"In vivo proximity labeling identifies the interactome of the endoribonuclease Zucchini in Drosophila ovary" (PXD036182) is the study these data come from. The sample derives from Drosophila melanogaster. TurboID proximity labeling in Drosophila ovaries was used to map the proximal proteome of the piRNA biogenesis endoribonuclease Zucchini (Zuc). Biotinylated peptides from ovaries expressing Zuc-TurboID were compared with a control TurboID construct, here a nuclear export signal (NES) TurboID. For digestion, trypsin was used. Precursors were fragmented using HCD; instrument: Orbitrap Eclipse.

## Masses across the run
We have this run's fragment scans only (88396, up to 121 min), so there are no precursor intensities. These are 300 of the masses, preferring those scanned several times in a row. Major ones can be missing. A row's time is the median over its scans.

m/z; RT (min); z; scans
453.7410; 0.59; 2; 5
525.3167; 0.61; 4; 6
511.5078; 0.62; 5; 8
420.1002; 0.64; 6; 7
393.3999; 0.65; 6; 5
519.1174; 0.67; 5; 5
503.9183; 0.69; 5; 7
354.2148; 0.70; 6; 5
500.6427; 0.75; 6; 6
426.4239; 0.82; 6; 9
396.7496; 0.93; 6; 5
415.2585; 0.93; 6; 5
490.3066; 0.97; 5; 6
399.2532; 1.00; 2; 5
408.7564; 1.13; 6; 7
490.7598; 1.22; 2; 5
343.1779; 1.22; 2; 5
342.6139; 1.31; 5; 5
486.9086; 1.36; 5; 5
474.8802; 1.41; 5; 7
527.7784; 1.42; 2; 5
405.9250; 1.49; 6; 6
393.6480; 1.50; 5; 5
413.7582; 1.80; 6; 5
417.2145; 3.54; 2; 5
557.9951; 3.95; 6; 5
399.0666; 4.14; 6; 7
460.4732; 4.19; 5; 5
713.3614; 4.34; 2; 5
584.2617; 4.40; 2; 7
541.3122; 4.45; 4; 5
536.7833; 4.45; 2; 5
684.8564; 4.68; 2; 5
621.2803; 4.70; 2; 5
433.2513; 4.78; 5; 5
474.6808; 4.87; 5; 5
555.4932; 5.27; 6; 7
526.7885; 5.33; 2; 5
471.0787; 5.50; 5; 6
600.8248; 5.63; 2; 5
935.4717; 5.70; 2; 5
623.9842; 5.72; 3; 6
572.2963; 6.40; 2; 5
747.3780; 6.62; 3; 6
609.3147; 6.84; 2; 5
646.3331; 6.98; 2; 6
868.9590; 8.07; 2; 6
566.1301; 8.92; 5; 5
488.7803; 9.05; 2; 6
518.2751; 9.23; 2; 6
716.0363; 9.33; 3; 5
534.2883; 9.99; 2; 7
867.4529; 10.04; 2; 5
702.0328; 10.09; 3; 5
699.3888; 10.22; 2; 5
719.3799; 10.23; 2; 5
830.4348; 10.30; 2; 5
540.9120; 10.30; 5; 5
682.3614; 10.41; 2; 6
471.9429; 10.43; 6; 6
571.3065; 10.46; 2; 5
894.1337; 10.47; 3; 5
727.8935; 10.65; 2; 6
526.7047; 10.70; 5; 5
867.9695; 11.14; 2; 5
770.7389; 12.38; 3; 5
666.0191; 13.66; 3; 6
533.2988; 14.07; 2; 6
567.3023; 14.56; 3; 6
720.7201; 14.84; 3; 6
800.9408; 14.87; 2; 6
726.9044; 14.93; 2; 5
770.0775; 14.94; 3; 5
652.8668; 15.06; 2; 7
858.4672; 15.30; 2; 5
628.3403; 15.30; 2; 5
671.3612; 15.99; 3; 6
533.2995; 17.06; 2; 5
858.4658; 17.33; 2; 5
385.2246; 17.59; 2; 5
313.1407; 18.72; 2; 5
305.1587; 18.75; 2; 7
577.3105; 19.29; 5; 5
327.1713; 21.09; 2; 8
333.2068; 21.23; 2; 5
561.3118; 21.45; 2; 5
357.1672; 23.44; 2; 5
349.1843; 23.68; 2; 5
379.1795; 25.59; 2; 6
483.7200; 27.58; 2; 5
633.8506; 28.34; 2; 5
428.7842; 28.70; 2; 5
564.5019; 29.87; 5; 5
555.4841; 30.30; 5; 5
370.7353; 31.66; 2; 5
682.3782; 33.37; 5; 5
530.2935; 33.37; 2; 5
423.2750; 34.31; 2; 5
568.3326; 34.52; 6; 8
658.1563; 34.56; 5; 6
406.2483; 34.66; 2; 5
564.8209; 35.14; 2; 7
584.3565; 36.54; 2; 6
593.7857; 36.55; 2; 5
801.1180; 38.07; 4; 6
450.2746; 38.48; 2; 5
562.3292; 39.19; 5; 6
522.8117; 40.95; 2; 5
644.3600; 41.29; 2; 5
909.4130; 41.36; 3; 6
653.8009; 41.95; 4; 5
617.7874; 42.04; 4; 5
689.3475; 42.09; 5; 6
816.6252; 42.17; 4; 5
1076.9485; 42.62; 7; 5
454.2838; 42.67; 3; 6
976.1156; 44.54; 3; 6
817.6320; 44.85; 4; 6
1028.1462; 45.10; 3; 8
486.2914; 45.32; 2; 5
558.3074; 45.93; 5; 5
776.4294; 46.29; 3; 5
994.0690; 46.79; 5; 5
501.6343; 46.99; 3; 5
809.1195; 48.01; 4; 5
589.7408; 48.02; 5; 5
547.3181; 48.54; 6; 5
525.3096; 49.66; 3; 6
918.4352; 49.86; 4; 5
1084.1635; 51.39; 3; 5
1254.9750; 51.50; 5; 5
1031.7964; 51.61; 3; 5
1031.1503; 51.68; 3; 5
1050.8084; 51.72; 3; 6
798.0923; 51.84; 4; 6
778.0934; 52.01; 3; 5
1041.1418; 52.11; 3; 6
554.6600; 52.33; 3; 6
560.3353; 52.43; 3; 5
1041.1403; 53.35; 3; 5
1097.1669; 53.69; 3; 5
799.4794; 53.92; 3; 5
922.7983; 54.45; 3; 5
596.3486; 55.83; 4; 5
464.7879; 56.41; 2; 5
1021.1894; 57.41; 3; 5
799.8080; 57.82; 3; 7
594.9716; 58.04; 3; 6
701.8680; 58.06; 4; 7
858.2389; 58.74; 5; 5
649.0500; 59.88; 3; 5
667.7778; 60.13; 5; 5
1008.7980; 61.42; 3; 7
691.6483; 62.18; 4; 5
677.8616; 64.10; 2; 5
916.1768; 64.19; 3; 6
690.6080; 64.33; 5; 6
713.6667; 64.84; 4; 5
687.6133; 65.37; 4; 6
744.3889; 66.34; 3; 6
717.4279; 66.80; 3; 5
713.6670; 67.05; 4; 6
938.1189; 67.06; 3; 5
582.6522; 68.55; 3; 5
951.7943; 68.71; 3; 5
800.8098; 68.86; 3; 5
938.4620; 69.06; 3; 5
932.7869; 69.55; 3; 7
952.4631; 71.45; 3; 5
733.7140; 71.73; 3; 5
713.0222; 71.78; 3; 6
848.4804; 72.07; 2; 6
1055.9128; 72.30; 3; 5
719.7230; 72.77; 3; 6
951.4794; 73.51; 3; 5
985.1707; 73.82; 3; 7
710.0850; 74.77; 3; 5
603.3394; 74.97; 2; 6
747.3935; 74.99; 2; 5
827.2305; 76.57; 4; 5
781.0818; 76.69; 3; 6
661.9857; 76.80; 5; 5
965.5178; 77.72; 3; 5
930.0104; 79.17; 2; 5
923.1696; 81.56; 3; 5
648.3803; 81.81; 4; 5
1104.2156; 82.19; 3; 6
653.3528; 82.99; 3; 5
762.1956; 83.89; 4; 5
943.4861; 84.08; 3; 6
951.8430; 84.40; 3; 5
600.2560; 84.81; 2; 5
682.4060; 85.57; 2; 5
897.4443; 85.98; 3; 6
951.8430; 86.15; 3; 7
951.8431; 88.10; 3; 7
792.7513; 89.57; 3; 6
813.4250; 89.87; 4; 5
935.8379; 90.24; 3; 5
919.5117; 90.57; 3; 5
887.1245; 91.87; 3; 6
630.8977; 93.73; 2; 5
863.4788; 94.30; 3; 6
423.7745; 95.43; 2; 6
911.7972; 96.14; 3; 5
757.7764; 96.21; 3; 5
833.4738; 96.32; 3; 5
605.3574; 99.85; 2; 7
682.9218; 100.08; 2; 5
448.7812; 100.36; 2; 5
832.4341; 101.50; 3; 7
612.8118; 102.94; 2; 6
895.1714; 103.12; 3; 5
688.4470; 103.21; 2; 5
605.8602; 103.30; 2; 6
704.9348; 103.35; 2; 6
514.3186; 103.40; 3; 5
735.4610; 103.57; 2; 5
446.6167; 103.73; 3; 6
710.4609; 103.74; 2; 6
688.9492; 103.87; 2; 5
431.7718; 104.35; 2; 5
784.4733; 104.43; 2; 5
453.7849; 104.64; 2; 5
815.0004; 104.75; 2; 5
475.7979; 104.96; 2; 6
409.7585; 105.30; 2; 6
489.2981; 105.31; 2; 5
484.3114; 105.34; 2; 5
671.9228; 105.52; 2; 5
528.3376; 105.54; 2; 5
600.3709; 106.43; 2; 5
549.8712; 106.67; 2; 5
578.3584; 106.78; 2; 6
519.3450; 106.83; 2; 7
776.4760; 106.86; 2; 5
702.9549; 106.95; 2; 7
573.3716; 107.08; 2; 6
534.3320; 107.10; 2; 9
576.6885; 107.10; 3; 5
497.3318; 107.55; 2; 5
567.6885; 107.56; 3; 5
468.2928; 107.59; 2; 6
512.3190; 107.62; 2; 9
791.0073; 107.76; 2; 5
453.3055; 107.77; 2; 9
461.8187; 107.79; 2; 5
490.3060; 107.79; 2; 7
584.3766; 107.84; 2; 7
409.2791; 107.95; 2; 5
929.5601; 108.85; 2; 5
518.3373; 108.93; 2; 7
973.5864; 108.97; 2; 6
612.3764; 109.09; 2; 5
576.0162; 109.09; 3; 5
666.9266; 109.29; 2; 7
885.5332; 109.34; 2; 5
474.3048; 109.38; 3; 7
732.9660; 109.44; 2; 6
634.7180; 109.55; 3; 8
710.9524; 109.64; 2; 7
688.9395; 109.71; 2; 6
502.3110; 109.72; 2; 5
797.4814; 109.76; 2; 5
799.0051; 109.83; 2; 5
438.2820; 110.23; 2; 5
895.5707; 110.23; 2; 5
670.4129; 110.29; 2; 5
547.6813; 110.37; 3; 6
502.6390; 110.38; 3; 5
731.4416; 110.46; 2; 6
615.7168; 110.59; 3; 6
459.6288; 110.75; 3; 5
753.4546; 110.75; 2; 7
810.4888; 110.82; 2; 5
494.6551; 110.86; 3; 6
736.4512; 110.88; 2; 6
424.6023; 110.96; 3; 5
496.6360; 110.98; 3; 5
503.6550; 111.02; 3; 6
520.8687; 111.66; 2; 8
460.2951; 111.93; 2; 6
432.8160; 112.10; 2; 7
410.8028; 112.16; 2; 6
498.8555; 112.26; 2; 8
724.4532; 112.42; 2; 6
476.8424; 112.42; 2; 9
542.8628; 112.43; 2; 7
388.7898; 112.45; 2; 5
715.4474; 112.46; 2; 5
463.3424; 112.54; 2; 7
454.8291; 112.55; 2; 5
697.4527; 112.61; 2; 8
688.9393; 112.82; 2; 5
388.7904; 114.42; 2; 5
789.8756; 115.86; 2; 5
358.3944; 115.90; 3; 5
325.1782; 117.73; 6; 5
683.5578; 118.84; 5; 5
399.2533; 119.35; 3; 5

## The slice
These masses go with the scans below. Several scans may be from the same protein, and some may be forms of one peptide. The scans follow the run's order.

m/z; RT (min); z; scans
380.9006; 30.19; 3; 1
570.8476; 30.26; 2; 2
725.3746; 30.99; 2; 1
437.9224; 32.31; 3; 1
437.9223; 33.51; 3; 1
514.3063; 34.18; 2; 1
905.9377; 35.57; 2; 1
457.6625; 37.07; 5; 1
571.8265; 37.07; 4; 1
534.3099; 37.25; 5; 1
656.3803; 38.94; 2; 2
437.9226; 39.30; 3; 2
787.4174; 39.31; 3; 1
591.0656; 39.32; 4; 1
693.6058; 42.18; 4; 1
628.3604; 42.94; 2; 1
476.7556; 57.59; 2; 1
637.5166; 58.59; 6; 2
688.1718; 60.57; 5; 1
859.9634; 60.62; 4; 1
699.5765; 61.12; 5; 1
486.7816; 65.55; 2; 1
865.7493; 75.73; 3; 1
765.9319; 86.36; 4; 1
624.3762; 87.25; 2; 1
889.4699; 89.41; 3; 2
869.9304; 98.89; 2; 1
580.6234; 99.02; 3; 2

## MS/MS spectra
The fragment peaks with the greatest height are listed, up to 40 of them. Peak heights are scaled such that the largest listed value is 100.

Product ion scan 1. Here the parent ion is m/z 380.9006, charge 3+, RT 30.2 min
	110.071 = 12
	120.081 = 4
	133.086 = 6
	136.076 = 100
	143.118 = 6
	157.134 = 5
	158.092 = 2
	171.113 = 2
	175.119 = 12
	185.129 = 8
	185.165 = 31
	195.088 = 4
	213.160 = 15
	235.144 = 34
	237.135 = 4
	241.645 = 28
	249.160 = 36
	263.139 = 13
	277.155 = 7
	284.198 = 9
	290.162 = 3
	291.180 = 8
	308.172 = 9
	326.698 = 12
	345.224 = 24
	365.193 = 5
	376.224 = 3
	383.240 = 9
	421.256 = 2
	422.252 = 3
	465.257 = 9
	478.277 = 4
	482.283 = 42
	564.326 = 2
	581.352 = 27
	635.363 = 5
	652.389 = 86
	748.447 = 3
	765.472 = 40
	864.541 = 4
Peptide matches:
1) LYVIAVHGIR, probability 0.99
Fragment assignments: y1 175.12, y3 345.22, y4 482.28, y4(2+) 241.65, y5 581.35, y5(2+) 291.18, y6 652.39, y6(2+) 326.70, y7 765.47, y7(2+) 383.24, y8 864.54, b2 277.16, b3 376.22, y1-17 158.09, y4-17 465.26, y5-17 564.33, y6-17 635.36, y7-17 748.45, a2 249.16, int. AV-28 143.12, int. IA-28 157.13, int. AV 171.11, int. IA 185.13, int. VI-28 185.17, int. HG 195.09, int. VI 213.16, int. YV-28 235.14, int. VH 237.14, int. YV 263.14, int. VIA 284.20, int. AVH 308.17, int. AVHG 365.19, int. IAVH 421.26, imm(H) 110.07, imm(Y) 136.08

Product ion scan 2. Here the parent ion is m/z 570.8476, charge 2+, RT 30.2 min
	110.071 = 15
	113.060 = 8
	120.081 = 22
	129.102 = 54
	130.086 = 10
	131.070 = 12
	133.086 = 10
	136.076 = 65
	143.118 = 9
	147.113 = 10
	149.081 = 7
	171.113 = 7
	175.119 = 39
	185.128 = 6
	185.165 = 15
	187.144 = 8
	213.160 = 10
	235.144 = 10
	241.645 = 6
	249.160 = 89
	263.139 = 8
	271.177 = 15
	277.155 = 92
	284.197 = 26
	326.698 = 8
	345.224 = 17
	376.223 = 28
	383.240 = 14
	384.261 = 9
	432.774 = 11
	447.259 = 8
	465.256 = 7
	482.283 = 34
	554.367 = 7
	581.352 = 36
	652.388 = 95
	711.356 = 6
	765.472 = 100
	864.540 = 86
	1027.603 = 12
Same neutral mass as scan 1, in a different charge state and at about the same time. Recurring here: scan 1's y3, y4, y5, y6, y6(2+), y7, y7(2+) and y8.
Peptide matches:
1) LYVIAVHGIR, probability 0.99
Fragment assignments: y1 175.12, y3 345.22, y4 482.28, y5 581.35, y6 652.39, y6(2+) 326.70, y7 765.47, y7(2+) 383.24, y8 864.54, y8(2+) 432.77, y9 1027.60, b2 277.16, b3 376.22, y2-17 271.18, y4-17 465.26, a2 249.16, int. AV-28 143.12, int. AV 171.11, int. IA 185.13, int. VI-28 185.17, int. VI 213.16, int. YV-28 235.14, int. YV 263.14, int. VIA 284.20, int. YVIA 447.26, imm(H) 110.07, imm(Y) 136.08

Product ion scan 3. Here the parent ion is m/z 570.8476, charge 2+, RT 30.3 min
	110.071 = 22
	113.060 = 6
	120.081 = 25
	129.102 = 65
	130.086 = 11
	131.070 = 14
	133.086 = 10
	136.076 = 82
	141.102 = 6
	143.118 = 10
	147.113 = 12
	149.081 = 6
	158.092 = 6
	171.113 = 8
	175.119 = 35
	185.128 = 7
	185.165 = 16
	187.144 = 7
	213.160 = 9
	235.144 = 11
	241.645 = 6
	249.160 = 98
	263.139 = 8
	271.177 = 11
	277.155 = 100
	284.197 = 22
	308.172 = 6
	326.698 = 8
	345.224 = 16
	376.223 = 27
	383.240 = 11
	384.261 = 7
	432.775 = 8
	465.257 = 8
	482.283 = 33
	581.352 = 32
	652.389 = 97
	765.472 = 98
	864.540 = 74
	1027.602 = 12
Same precursor as scan 2 and at about the same time. Recurring here: that scan's y5, y6, y6(2+), y7, y7(2+), y8, y8(2+) and y9.
Peptide matches:
1) LYVIAVHGIR, probability 0.99
Fragment assignments: y1 175.12, y3 345.22, y4 482.28, y5 581.35, y6 652.39, y6(2+) 326.70, y7 765.47, y7(2+) 383.24, y8 864.54, y8(2+) 432.78, y9 1027.60, b2 277.16, b3 376.22, y1-17 158.09, y2-17 271.18, y4-17 465.26, a2 249.16, int. AV-28 143.12, int. AV 171.11, int. IA 185.13, int. VI-28 185.17, int. VI 213.16, int. YV-28 235.14, int. YV 263.14, int. VIA 284.20, int. AVH 308.17, imm(H) 110.07, imm(Y) 136.08

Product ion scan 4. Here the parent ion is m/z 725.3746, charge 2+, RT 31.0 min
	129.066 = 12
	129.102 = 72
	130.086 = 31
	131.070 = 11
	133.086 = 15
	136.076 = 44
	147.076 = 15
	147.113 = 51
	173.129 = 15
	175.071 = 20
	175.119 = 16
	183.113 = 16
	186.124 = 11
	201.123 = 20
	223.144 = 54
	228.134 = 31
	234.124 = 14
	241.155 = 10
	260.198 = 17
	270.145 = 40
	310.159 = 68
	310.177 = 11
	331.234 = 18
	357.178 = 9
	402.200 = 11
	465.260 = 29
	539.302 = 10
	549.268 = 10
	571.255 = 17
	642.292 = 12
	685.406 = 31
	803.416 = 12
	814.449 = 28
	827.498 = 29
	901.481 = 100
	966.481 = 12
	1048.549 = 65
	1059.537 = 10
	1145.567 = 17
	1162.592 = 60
Peptide matches:
1) SSLNFSEK[+226.0776]AIK, probability 0.90
Fragment assignments: y1 147.11, y2 260.20, y3 331.23, y4 685.41, y5 814.45, y6 901.48, y7 1048.55, y8 1162.59, b2 175.07, b4 402.20, b5 549.27, y1-18 129.10, y1-17 130.09, y8-17 1145.57, b3-18 270.15, a2 147.08, int. SL-28 173.13, int. SL-18 183.11, int. SL 201.12, int. LN 228.13, int. K[+226.0776]AI 539.30, int. SEK[+226.0776] 571.26, int. SEK[+226.0776]A 642.29

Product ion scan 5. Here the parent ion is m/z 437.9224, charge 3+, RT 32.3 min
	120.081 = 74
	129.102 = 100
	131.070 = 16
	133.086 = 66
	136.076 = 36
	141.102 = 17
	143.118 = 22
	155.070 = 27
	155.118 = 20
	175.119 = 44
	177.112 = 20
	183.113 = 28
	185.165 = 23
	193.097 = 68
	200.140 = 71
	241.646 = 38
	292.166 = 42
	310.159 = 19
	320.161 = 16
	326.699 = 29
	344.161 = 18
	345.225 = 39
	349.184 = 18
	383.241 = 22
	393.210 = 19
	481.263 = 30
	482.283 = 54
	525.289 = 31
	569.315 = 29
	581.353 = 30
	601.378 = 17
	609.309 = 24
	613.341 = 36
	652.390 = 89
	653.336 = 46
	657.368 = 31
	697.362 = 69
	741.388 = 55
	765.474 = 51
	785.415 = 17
Compared with scan 2, the neutral mass is about 171.06 Da heavier. The peaks in common include that scan's y1, y3, y4, y5, y6, y6(2+), y7 and y7(2+).
Peptide matches:
1) [+57.0215]-NLYVIAVHGIR, probability 0.70
Fragment assignments: y1 175.12, y3 345.23, y4 482.28, y4(2+) 241.65, y5 581.35, y6 652.39, y6(2+) 326.70, y7 765.47, y7(2+) 383.24, imm(Y) 136.08

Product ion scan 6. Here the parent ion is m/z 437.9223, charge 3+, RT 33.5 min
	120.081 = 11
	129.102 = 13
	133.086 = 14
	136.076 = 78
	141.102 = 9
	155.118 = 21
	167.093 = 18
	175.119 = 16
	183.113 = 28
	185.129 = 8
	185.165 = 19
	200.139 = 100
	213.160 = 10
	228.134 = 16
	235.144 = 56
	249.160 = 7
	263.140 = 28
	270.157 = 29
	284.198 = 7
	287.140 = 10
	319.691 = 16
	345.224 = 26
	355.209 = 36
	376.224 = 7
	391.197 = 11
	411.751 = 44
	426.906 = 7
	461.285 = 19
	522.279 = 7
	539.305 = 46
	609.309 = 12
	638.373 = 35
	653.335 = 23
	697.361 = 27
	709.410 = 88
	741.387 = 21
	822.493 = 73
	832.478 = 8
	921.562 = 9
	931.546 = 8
Peptide matches:
1) NLYVIAVH[+57.0215]GIR, probability 0.75
Fragment assignments: y1 175.12, y3 345.22, y4 539.31, y4(2+) 270.16, y5 638.37, y5(2+) 319.69, y6 709.41, y6(2+) 355.21, y7 822.49, y7(2+) 411.75, y8 921.56, y8(2+) 461.29, b2 228.13, b3 391.20, y4-17 522.28, a2 200.14, int. IA 185.13, int. VI-28 185.17, int. VI 213.16, int. YV-28 235.14, int. YV 263.14, int. VIA 284.20, int. LYV 376.22, imm(Y) 136.08

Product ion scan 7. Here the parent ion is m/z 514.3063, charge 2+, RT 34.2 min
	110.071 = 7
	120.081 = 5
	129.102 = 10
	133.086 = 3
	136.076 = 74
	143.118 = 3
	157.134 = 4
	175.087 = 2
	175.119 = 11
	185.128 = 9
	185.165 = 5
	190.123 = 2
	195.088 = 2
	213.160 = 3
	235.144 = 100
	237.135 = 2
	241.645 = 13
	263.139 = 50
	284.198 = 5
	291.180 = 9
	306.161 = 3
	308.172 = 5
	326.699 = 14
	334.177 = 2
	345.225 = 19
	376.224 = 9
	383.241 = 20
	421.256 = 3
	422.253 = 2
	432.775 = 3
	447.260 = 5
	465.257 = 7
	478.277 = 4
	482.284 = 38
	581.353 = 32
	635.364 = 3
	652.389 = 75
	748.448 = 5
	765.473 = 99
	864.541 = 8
Compared with scan 1, the neutral mass is about 113.08 Da lighter. Recurring here: that scan's y4(2+), y5, y5(2+), y6, y6(2+), y7, y7(2+) and y8. Shifted by that mass: scan 1's b3 to 263.14 (b2 here).
Peptide matches:
1) YVIAVHGIR, probability 0.99
Fragment assignments: y1 175.12, y3 345.23, y4 482.28, y4(2+) 241.65, y5 581.35, y5(2+) 291.18, y6 652.39, y6(2+) 326.70, y7 765.47, y7(2+) 383.24, y8 864.54, y8(2+) 432.78, b2 263.14, b3 376.22, b4 447.26, y4-17 465.26, y6-17 635.36, y7-17 748.45, a2 235.14, int. IA-28 157.13, int. IA 185.13, int. VI-28 185.17, int. HG 195.09, int. VI 213.16, int. VH 237.14, int. VIA 284.20, int. AVH 308.17, int. IAVH 421.26, imm(H) 110.07, imm(Y) 136.08

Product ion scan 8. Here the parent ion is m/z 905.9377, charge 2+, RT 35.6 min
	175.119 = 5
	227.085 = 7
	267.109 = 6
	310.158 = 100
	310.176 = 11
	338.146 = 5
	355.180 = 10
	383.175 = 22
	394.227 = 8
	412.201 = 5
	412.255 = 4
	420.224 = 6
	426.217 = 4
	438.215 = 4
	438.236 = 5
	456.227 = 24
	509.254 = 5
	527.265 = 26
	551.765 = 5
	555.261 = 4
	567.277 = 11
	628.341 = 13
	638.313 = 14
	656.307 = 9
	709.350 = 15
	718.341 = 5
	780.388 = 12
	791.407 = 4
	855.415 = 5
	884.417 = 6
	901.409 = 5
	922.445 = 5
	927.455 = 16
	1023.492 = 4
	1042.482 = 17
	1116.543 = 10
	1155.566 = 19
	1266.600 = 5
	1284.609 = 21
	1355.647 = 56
Peptide matches:
1) TK[+226.0776]AELDFAAAEQYK, probability 0.90
Fragment assignments: y2 310.18, y3 438.24, y4 567.28, y5 638.31, y6 709.35, y7 780.39, y8 927.46, y9 1042.48, y10 1155.57, y11 1284.61, y12 1355.65, y13(2+) 855.42, b2 456.23, b3 527.27, b4 656.31, b6 884.42, b8(2+) 551.77, y3-18 420.22, y11-18 1266.60, b2-18 438.22, b3-18 509.25, int. K[+226.0776]A 426.22, int. K[+226.0776]AE 555.26

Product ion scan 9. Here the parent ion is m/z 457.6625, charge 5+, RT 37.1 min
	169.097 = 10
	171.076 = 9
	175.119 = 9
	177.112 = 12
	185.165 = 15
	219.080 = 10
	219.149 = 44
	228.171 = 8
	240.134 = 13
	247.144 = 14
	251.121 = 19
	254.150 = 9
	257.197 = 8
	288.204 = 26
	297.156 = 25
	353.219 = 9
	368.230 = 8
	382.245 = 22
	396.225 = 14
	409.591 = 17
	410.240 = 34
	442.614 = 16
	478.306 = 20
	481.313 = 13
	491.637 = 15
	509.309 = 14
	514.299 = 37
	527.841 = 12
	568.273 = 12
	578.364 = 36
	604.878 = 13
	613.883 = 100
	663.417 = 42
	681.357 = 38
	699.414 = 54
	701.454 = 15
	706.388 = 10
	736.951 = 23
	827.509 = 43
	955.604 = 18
Peptide matches:
1) LPAAGVGDMFVATVKKGKPELR, probability 0.99
Fragment assignments: y1 175.12, y2 288.20, y4 514.30, y6 699.41, y7 827.51, y8 955.60, y8(2+) 478.31, y9(2+) 527.84, y10(2+) 578.36, y11(2+) 613.88, y11(3+) 409.59, y12(2+) 663.42, y12(3+) 442.61, y13(2+) 736.95, y13(3+) 491.64, b4 353.22, b5 410.24, b6 509.31, b8 681.36, y11-18(2+) 604.88, a5 382.25, a6 481.31, int. PA 169.10, int. FV-28 219.15, int. VK 228.17, int. PAA 240.13, int. FV 247.14, int. KK 257.20, int. PAAG 297.16, int. PAAGV 396.23

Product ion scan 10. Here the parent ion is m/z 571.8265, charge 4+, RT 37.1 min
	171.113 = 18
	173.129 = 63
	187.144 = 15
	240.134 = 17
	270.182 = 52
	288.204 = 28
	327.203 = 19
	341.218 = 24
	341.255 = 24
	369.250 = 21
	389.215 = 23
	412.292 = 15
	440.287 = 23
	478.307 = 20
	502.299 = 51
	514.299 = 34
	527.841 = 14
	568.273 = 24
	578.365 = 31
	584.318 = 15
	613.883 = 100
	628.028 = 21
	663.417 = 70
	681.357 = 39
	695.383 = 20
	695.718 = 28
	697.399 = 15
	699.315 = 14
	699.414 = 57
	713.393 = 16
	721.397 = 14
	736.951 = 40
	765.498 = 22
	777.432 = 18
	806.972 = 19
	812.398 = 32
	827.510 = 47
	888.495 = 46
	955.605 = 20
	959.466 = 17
The same neutral mass as scan 9, at another charge and at about the same time. The peaks in common include that scan's y7, y8, y8(2+), y9(2+), y10(2+), y11(2+), y12(2+) and y13(2+).
Peptide matches:
1) LPAAGVGDMFVATVKKGKPELR, probability 0.99
Fragment assignments: y2 288.20, y4 514.30, y6 699.41, y7 827.51, y8 955.61, y8(2+) 478.31, y9(2+) 527.84, y10(2+) 578.37, y11(2+) 613.88, y12(2+) 663.42, y13(2+) 736.95, y16(2+) 888.50, b8 681.36, b9 812.40, b10 959.47, int. VA 171.11, int. PAA 240.13

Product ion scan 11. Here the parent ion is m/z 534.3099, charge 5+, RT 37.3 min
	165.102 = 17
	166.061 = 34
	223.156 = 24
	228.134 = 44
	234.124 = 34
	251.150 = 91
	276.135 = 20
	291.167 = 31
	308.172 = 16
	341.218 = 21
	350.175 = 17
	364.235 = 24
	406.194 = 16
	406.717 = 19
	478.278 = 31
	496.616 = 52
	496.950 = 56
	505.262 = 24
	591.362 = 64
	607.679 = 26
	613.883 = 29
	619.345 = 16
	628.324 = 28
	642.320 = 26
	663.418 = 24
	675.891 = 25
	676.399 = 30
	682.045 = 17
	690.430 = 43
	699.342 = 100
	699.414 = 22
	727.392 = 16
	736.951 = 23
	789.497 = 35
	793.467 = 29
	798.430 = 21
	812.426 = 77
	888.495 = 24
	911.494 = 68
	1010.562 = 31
Compared with scan 10, the neutral mass is about 383.24 Da heavier. Shared peaks include that scan's y6, y11(2+), y12(2+), y13(2+) and y16(2+).
Peptide matches:
1) LNRLPAAGVGDMFVATVKKGKPELR, probability 0.90
Fragment assignments: y6 699.41, y11(2+) 613.88, y12(2+) 663.42, y13(2+) 736.95, y16(2+) 888.50, b2 228.13, b8 793.47

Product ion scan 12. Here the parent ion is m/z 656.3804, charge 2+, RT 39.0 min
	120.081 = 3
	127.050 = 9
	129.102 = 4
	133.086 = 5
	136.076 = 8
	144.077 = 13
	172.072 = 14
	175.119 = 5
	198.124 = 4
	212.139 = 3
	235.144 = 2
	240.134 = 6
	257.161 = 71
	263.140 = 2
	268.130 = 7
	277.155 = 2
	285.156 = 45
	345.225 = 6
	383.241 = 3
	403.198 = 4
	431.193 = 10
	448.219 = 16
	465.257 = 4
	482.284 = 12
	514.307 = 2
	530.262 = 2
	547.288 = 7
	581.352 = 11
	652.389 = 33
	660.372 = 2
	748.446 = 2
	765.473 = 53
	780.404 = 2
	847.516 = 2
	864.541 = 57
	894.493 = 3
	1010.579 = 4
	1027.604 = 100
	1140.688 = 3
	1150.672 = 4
Compared with scan 2, this peptide measures about 171.07 Da heavier. Recurring here: scan 2's y3, y4, y5, y6, y7, y7(2+), y8 and y9. Shifted by that mass: scan 2's b2 to 448.22 (b3 here), b3 to 547.29 (b4 here).
Peptide matches:
1) [+57.0215]-NLYVIAVHGIR, probability 0.55
Fragment assignments: y1 175.12, y3 345.23, y4 482.28, y5 581.35, y6 652.39, y7 765.47, y7(2+) 383.24, y8 864.54, y9 1027.60, y9(2+) 514.31, y10 1140.69, b1 172.07, b2 285.16, b3 448.22, b4 547.29, b5 660.37, y4-17 465.26, y7-17 748.45, y8-17 847.52, y9-17 1010.58, b2-17 268.13, b3-17 431.19, b4-17 530.26, a1 144.08, a2 257.16, int. YV-28 235.14, int. YV 263.14, int. LY 277.16, imm(Y) 136.08

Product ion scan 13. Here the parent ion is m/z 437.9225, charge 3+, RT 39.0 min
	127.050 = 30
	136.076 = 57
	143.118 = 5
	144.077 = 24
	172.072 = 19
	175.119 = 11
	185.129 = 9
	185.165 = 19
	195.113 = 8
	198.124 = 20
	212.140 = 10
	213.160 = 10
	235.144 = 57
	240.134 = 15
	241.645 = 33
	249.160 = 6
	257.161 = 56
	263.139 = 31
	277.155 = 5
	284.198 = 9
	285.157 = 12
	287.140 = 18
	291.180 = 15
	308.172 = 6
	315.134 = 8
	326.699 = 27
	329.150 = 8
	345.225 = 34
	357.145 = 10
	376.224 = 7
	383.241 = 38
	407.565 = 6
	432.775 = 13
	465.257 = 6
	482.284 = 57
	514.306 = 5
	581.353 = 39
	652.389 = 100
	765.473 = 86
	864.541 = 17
Against scan 2, the neutral mass is about 171.07 Da heavier. Recurring here: scan 2's y4, y5, y6, y6(2+), y7, y7(2+), y8 and y8(2+).
Peptide matches:
1) [+57.0215]-NLYVIAVHGIR, probability 0.85
Fragment assignments: y1 175.12, y3 345.23, y4 482.28, y4(2+) 241.65, y5 581.35, y5(2+) 291.18, y6 652.39, y6(2+) 326.70, y7 765.47, y7(2+) 383.24, y8 864.54, y8(2+) 432.78, y9(2+) 514.31, b1 172.07, b2 285.16, y4-17 465.26, a1 144.08, a2 257.16, int. IA 185.13, int. VI-28 185.17, int. VI 213.16, int. YV-28 235.14, int. LY-28 249.16, int. YV 263.14, int. LY 277.16, int. VIA 284.20, int. AVH 308.17, int. LYV 376.22, imm(Y) 136.08

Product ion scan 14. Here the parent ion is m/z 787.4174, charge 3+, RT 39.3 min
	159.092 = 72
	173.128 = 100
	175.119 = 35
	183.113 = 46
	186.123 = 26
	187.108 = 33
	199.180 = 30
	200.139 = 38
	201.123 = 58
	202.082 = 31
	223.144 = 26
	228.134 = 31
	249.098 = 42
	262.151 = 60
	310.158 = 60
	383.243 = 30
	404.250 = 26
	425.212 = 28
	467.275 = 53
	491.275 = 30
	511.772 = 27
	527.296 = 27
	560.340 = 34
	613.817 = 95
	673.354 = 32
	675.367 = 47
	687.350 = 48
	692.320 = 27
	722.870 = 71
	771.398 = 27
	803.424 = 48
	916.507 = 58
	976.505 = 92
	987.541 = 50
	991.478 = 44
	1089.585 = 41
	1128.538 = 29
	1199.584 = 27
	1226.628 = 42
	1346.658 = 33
Peptide matches:
1) SLAHLRQESFGFALQDGVSAVK, probability 0.90
Fragment assignments: y4 404.25, y6 560.34, y7 675.37, y8 803.42, y9 916.51, y10 987.54, b2 201.12, b9(2+) 511.77, b11 1226.63, b11(2+) 613.82, b12(2+) 687.35, b13(2+) 722.87, b2-18 183.11, a2 173.13, int. VS 187.11, int. LRQE 527.30

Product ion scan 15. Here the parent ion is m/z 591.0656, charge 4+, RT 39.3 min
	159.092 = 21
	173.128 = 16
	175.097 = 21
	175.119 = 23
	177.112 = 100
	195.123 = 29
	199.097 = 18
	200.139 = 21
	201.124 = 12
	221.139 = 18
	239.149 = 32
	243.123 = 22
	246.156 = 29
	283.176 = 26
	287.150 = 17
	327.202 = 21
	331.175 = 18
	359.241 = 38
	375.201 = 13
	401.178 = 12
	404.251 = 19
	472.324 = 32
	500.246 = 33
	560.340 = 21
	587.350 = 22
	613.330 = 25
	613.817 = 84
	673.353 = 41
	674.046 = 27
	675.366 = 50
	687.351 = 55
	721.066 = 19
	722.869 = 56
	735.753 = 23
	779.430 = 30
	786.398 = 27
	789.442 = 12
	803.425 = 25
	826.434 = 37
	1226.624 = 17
Peptide matches:
1) SLAHLRQESFGFALQDGVSAVK as its M+1 isotope, probability 0.90
Fragment assignments: y4 404.25, y6 560.34, y7 675.37, y8 803.43, b2 201.12, b11 1226.62, b11(2+) 613.82, b12(2+) 687.35, b13(2+) 722.87, y8-17 786.40, b7-17 789.44, a2 173.13

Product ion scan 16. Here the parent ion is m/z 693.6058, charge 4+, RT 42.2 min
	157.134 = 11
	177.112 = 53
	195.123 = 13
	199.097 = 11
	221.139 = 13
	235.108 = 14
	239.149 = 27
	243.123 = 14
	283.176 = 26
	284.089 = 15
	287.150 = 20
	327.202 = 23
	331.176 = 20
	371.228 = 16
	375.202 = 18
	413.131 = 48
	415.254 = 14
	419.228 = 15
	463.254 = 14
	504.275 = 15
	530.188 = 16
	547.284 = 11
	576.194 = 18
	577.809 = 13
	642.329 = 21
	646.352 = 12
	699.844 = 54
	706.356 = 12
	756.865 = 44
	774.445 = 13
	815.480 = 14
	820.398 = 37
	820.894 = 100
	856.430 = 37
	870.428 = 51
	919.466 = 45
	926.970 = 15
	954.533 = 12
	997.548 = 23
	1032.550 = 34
Peptide matches:
1) RRDGVFIYFEDNAGVIVNNKGEMK, probability 0.90
Fragment assignments: y6 706.36, y7 820.40, y8 919.47, y9 1032.55, b8(2+) 504.28, b9(2+) 577.81, b10(2+) 642.33, b11(2+) 699.84, b12(2+) 756.87, b14(2+) 820.89, b15(2+) 870.43, b16(2+) 926.97, int. IVN 327.20

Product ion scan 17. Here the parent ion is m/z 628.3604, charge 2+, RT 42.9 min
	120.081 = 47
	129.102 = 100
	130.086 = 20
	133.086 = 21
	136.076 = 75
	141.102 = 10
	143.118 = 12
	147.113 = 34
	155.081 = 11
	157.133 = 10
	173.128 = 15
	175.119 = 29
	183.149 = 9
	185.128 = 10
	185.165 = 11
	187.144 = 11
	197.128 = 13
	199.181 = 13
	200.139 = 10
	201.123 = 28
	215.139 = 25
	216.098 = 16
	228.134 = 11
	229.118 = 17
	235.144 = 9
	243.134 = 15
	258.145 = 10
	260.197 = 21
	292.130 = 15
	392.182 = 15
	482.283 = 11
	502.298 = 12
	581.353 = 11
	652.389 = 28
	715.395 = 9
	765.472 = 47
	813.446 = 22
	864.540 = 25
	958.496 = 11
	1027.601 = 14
Against scan 13, the neutral mass is about 56.04 Da lighter. Recurring here: scan 13's y1, y4, y5, y6, y7 and y8. Moved by the same mass: that scan's b2 to 229.12.
Peptide matches:
1) N[+0.9840]LYVIAVHGIR, probability 0.95
Fragment assignments: y1 175.12, y4 482.28, y5 581.35, y6 652.39, y7 765.47, y8 864.54, y9 1027.60, b2 229.12, b3 392.18, a2 201.12, imm(Y) 136.08

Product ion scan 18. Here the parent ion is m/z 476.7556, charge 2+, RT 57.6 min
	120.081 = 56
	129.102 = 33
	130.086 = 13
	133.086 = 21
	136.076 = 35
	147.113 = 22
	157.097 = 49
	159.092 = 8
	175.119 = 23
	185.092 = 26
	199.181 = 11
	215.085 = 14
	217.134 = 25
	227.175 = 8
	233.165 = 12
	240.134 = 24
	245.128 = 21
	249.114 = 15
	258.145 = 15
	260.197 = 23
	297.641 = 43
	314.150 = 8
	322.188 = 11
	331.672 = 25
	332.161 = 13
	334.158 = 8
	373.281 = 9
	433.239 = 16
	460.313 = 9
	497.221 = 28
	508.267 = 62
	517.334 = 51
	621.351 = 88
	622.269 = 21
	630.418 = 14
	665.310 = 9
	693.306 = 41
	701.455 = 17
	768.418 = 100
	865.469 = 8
Peptide matches:
1) SPFLWFR, probability 0.99
Fragment assignments: y1 175.12, y2 322.19, y3 508.27, y4 621.35, y5 768.42, y6 865.47, y6(2+) 433.24, b2 185.09, b3 332.16, b3-18 314.15, a2 157.10, int. PF-28 217.13, int. PF 245.13, int. WF 334.16, imm(F) 120.08, imm(W) 159.09

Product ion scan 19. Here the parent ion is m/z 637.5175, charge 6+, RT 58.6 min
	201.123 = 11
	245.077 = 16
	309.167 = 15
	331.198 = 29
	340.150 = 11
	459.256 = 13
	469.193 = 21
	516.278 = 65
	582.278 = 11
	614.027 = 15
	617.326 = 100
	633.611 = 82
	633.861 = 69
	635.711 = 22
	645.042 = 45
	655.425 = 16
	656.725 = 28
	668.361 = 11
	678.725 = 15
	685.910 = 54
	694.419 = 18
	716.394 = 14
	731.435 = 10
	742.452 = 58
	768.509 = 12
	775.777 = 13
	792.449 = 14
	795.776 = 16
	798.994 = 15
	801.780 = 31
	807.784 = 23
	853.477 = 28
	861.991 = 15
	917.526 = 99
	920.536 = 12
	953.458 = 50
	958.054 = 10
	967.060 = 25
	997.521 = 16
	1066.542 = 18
Peptide matches:
1) ISLGLPVGAVMNC[+57.0215]ADNTGAKNLYVIAVHGIRGRLNR, probability 0.60
Fragment assignments: b2 201.12, y16-17(2+) 917.53

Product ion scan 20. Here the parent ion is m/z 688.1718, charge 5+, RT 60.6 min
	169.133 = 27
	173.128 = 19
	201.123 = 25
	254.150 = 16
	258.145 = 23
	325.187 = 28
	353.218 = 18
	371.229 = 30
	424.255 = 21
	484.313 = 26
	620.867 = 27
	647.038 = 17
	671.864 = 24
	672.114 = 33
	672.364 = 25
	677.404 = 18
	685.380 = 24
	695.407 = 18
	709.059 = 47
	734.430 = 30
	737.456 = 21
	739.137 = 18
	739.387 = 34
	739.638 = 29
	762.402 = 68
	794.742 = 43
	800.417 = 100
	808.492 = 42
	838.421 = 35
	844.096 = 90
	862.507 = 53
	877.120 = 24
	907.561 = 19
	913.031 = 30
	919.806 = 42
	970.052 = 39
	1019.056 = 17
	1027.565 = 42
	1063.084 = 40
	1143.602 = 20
Peptide matches:
1) ISLGLPVGAVMNC[+57.0215]ADNTGAKNLYVIAVHGIRGR, probability 0.98
Fragment assignments: y6 695.41, y11(2+) 620.87, y12(2+) 677.40, y13(2+) 734.43, y16(2+) 862.51, y17(2+) 913.03, y18(2+) 970.05, y18(3+) 647.04, y19(2+) 1027.57, y19(3+) 685.38, y20(2+) 1063.08, y20(3+) 709.06, y21(3+) 762.40, y22(3+) 800.42, y23(3+) 844.10, y24(3+) 877.12, y26(3+) 919.81, b2 201.12, b4 371.23, b5 484.31, b8 737.46, b9 808.49, b10 907.56, y19-17(2+) 1019.06, b4-18 353.22, a2 173.13, int. PVG 254.15, int. SLG 258.15, int. PVGA 325.19, int. PVGAV 424.26

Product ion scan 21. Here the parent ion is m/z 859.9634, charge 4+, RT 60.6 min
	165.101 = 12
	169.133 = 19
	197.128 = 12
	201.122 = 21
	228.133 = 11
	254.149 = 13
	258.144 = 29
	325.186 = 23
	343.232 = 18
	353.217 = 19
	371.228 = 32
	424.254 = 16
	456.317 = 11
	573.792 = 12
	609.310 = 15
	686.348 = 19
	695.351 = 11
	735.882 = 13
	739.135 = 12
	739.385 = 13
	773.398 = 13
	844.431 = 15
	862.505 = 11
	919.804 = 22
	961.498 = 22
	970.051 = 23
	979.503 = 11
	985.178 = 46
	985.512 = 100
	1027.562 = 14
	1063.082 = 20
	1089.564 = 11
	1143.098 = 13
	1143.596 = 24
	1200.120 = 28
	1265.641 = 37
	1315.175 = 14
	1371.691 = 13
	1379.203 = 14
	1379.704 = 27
Same neutral mass as scan 20, in a different charge state and at about the same time. Shared peaks include scan 20's b2, b4, y16(2+), y18(2+), y19(2+), y20(2+) and y26(3+).
Peptide matches:
1) ISLGLPVGAVMNC[+57.0215]ADNTGAKNLYVIAVHGIRGR, probability 0.90
Fragment assignments: y16(2+) 862.51, y18(2+) 970.05, y19(2+) 1027.56, y20(2+) 1063.08, y21(2+) 1143.10, y22(2+) 1200.12, y23(2+) 1265.64, y24(2+) 1315.18, y26(2+) 1379.20, y26(3+) 919.80, y28(3+) 985.18, b2 201.12, b4 371.23, b29(3+) 979.50, b4-18 353.22, a4 343.23, int. PV-28 169.13, int. PV 197.13, int. NL 228.13, int. PVG 254.15, int. SLG 258.14, int. PVGA 325.19, int. PVGAV 424.25, y28(3+) isotope 985.51, y21(2+) isotope 1143.60, y26(2+) isotope 1379.70

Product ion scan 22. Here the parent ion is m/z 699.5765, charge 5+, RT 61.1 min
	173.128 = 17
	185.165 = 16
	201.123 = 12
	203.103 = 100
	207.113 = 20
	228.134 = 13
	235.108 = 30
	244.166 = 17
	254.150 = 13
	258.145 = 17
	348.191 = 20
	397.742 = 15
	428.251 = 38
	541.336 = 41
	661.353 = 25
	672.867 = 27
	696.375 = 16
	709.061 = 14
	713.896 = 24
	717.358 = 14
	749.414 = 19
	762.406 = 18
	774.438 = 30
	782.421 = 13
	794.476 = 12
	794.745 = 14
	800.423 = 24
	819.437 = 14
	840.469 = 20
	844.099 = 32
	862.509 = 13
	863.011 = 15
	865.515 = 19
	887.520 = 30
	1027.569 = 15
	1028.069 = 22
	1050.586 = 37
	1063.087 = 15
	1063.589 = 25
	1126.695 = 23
Peptide matches:
1) [+57.0215]-ISLGLPVGAVMNC[+57.0215]ADNTGAKNLYVIAVHGIRGR, probability 0.40
Fragment assignments: y7(2+) 397.74, y16(2+) 862.51, y19(2+) 1027.57, y20(2+) 1063.09, y20(3+) 709.06, y21(3+) 762.41, y22(3+) 800.42, y23(3+) 844.10, b2 258.15, b4 428.25, b5 541.34, b8 794.48, b9 865.52, int. VGA 228.13, int. PVG 254.15, y16(2+) isotope 863.01, y19(2+) isotope 1028.07, y20(2+) isotope 1063.59

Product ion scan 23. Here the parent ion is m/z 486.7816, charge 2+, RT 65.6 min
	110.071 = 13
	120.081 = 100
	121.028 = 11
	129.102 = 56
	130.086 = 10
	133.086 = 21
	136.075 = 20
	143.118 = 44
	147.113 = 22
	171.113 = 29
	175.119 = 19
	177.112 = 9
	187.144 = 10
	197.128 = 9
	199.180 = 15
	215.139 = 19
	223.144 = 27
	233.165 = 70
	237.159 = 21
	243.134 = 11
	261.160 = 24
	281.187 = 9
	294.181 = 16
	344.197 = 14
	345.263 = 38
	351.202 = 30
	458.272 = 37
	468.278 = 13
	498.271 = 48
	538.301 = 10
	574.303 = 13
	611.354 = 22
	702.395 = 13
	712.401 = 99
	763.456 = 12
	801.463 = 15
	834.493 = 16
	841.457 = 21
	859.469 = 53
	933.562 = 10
Peptide matches:
1) IFTLFGFK, probability 0.99
Fragment assignments: y1 147.11, y2 294.18, y3 351.20, y4 498.27, y5 611.35, y6 712.40, y7 859.47, b2 261.16, y1-18 129.10, y1-17 130.09, y7-18 841.46, b3-18 344.20, a2 233.17, int. TL-28 187.14, int. TL-18 197.13, int. TL 215.14, imm(F) 120.08

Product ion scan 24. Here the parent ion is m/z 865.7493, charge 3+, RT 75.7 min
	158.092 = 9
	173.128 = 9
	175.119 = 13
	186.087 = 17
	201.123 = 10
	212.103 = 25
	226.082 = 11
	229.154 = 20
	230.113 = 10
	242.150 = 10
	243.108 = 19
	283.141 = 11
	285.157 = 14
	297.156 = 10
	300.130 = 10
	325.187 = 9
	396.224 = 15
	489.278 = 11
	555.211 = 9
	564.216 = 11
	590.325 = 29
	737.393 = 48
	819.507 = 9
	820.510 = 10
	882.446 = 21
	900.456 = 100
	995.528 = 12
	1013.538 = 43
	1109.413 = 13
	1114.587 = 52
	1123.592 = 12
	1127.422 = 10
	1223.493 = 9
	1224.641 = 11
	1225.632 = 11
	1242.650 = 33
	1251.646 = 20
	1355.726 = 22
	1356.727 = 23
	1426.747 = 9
Peptide matches:
1) NQGATC[+57.0215]YMNSLLQTLYFTNSLR, probability 0.99
Fragment assignments: y1 175.12, y4 489.28, y5 590.33, y6 737.39, y7 900.46, y8 1013.54, y9 1114.59, y10 1242.65, y11 1355.73, b2 243.11, b3 300.13, b10 1127.42, y1-17 158.09, y7-18 882.45, y8-18 995.53, y10-18 1224.64, b2-17 226.08, b10-18 1109.41, int. SL-28 173.13, int. QG 186.09, int. SL 201.12, int. QT-18 212.10, int. QT 230.11, int. LQ 242.15, y11 isotope 1356.73

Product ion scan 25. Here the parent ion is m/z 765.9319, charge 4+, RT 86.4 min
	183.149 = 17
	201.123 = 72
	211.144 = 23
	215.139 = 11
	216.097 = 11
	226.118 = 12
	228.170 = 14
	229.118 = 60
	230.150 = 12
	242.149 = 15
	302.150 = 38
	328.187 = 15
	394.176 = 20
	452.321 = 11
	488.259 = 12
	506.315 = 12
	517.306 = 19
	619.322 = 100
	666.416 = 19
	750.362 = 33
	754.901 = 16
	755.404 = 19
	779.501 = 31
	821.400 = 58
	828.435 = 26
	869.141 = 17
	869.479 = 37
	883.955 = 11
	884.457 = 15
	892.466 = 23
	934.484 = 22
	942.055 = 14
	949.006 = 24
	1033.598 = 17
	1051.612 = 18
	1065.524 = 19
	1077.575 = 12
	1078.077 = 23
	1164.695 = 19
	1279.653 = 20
Peptide matches:
1) DIVKPLIQGSLLQFTKTLMIAMPKSC[+57.0215]K, probability 0.99
Fragment assignments: y3 394.18, y5 619.32, y6 750.36, y7 821.40, y8 934.48, y9 1065.52, y11 1279.65, y13(2+) 754.90, y14(2+) 828.44, y15(2+) 892.47, y16(2+) 949.01, y19(2+) 1077.58, y23(3+) 869.14, b2 229.12, b3 328.19, b6 666.42, b7 779.50, b10 1051.61, b11 1164.70, b17(2+) 942.06, y15-17(2+) 883.96, b10-18 1033.60, b10-18(2+) 517.31, a2 201.12, int. PL-28 183.15, int. PL 211.14, int. TL 215.14, int. VK 228.17, int. TK 230.15, int. IQ 242.15, int. KPLI 452.32, y13(2+) isotope 755.40, y23(3+) isotope 869.48, y15-17(2+) isotope 884.46, y19(2+) isotope 1078.08

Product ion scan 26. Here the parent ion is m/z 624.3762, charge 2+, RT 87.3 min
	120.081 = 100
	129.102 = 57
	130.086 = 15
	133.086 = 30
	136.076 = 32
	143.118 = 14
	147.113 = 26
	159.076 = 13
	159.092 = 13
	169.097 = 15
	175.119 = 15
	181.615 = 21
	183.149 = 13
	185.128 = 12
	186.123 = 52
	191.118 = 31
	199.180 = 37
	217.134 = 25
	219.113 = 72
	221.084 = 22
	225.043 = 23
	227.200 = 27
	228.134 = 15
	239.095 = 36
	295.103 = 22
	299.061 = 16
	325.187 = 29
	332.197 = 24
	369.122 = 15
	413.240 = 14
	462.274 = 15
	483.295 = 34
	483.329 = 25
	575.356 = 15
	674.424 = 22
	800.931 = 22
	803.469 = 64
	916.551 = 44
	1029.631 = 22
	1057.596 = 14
Peptide matches:
1) FALIEVIAMIK, probability 0.99
Fragment assignments: y1 147.11, y4 462.27, y5 575.36, y6 674.42, y7 803.47, y8 916.55, y9 1029.63, b2 219.11, b3 332.20, y1-18 129.10, y1-17 130.09, a2 191.12, int. AL 185.13, int. EVIA 413.24, imm(F) 120.08

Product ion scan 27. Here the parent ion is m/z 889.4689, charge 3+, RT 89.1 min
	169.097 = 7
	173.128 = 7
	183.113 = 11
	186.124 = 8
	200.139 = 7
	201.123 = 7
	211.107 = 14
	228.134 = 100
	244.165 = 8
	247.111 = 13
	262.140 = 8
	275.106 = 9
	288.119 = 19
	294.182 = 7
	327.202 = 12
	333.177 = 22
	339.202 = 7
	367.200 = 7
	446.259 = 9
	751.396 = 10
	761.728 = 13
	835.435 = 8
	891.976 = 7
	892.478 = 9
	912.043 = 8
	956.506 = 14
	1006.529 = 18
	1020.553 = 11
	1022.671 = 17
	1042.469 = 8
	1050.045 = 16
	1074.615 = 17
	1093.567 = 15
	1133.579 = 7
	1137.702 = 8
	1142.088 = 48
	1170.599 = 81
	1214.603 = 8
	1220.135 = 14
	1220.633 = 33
Peptide matches:
1) LNVGPSSTQLYMVRTMLESLIADK, probability 0.90
Fragment assignments: y2 262.14, y3 333.18, y4 446.26, y14(2+) 835.44, y15(2+) 891.98, y17(2+) 1006.53, y18(2+) 1050.05, y19(2+) 1093.57, y20(2+) 1142.09, y21(2+) 1170.60, y22(2+) 1220.14, b2 228.13, b3 327.20, y20-17(2+) 1133.58, b2-17 211.11, b4-17 367.20, a2 200.14, int. SL-28 173.13, int. SL-18 183.11, int. SL 201.12, y15(2+) isotope 892.48, y22(2+) isotope 1220.63

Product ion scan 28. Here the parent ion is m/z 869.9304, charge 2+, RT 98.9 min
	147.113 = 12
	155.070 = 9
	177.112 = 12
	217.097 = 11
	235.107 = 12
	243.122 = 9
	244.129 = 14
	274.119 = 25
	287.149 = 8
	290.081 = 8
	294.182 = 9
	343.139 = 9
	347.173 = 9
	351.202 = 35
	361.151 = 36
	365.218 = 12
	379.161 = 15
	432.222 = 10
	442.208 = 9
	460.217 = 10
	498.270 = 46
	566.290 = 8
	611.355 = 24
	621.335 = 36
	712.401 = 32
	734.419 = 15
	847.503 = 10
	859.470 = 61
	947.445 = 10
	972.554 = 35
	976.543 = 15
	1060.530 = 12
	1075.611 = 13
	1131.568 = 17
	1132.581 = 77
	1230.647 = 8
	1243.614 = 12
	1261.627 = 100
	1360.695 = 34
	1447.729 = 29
Relative to scan 23, the neutral mass is about 766.30 Da heavier. The peaks in common include scan 23's y1, y2, y3, y4, y5, y6 and y7.
Peptide matches:
1) GSFSVEC[+57.0215]IFTLFGFK, probability 0.99
Fragment assignments: y1 147.11, y2 294.18, y3 351.20, y4 498.27, y5 611.36, y6 712.40, y7 859.47, y8 972.55, y9 1132.58, y10 1261.63, y11 1360.70, y12 1447.73, b4 379.16, y10-18 1243.61, b3-18 274.12, b4-18 361.15, b5-18 460.22, int. SF-18 217.10, int. SF 235.11, int. EC[+57.0215] 290.08
Looks chimeric with: SGVVQEEAFLAVSTLVELLGAQFAK, charge 3, m/z 869.47; its peaks: b3 244.13, y3 365.22, y6 621.34, y7 734.42, y8 847.50, b9 947.45, y9 976.54, b10 1060.53, y10 1075.61, b11 1131.57

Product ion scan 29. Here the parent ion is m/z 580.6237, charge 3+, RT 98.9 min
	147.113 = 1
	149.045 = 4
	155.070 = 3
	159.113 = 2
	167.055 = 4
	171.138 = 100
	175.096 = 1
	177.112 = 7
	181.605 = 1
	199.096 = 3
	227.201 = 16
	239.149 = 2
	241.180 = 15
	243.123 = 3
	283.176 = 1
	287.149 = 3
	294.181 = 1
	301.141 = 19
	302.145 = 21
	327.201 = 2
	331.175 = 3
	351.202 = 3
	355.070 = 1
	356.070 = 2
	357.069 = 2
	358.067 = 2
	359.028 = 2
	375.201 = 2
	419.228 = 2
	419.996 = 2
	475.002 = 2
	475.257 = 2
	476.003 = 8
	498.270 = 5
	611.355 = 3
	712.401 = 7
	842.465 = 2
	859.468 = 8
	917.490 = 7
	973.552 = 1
Peptide matches:
1) GSFSVEC[+57.0215]IFTLFGFK as its M+1 isotope, probability 0.90
Fragment assignments: y1 147.11, y2 294.18, y3 351.20, y4 498.27, y5 611.36, y6 712.40, y7 859.47

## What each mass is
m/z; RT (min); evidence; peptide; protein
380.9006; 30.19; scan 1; LYVIAVHGIR; RpL23
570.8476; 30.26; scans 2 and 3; LYVIAVHGIR; RpL23
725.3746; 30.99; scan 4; SSLNFSEK[+226.0776]AIK; Usp7
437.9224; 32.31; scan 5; [+57.0215]-NLYVIAVHGIR (uncertain); RpL23, if the peptide is right
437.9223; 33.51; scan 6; NLYVIAVH[+57.0215]GIR (uncertain); RpL23, if the peptide is right
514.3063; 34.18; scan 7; YVIAVHGIR; RpL23
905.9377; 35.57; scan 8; TK[+226.0776]AELDFAAAEQYK; PpD3
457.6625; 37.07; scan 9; LPAAGVGDMFVATVKKGKPELR; RpL23
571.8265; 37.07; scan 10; LPAAGVGDMFVATVKKGKPELR; RpL23
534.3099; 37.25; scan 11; LNRLPAAGVGDMFVATVKKGKPELR; RpL23
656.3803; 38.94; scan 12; [+57.0215]-NLYVIAVHGIR (uncertain); RpL23, if the peptide is right
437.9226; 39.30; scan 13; [+57.0215]-NLYVIAVHGIR; RpL23
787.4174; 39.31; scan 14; SLAHLRQESFGFALQDGVSAVK; PpD3
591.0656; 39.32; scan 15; SLAHLRQESFGFALQDGVSAVK as its M+1 isotope; PpD3
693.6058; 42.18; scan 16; RRDGVFIYFEDNAGVIVNNKGEMK; RpL23
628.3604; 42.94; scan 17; N[+0.9840]LYVIAVHGIR; RpL23
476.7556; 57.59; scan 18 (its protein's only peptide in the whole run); SPFLWFR; MTPAP (rests on one peptide)
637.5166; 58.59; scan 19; ISLGLPVGAVMNC[+57.0215]ADNTGAKNLYVIAVHGIRGRLNR (uncertain); RpL23, if the peptide is right
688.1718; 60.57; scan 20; ISLGLPVGAVMNC[+57.0215]ADNTGAKNLYVIAVHGIRGR; RpL23
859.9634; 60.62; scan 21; ISLGLPVGAVMNC[+57.0215]ADNTGAKNLYVIAVHGIRGR; RpL23
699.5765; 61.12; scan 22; [+57.0215]-ISLGLPVGAVMNC[+57.0215]ADNTGAKNLYVIAVHGIRGR (only a guess); RpL23, if the peptide is right
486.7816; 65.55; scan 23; IFTLFGFK; PpD3
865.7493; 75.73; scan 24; NQGATC[+57.0215]YMNSLLQTLYFTNSLR; Usp7
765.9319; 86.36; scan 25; DIVKPLIQGSLLQFTKTLMIAMPKSC[+57.0215]K; Cyfip
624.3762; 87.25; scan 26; FALIEVIAMIK; Cyfip
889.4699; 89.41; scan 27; LNVGPSSTQLYMVRTMLESLIADK; Cyfip
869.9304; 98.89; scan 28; GSFSVEC[+57.0215]IFTLFGFK; PpD3
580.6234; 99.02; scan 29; GSFSVEC[+57.0215]IFTLFGFK as its M+1 isotope; PpD3

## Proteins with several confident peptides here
- Scans 1, 2, 3, 7, 9, 10, 11, 13, 16, 17, 20 and 21: 7 peptides of Large ribosomal subunit protein uL14 (RpL23, P48159). These scans cover residues 16-73 and 90-113 of its 140 residues. Scans 5, 6, 12, 19 and 22 may belong here too.
- Scans 4 and 24: 2 peptides of Ubiquitin carboxyl-terminal hydrolase 7 (Usp7, Q9VYQ8). These scans cover residues 245-266 and 1116-1126 of its 1129 residues.
- Scans 8, 14, 15, 23, 28 and 29: 4 peptides of protein-serine/threonine phosphatase (PpD3, Q9VH81). These scans cover residues 40-53, 90-111 and 298-312 of its 520 residues.
- Scans 25, 26 and 27: 3 peptides of Cytoplasmic FMR1-interacting protein (Cyfip, Q9VF87). These scans cover residues 444-454, 545-568 and 957-983 of its 1291 residues.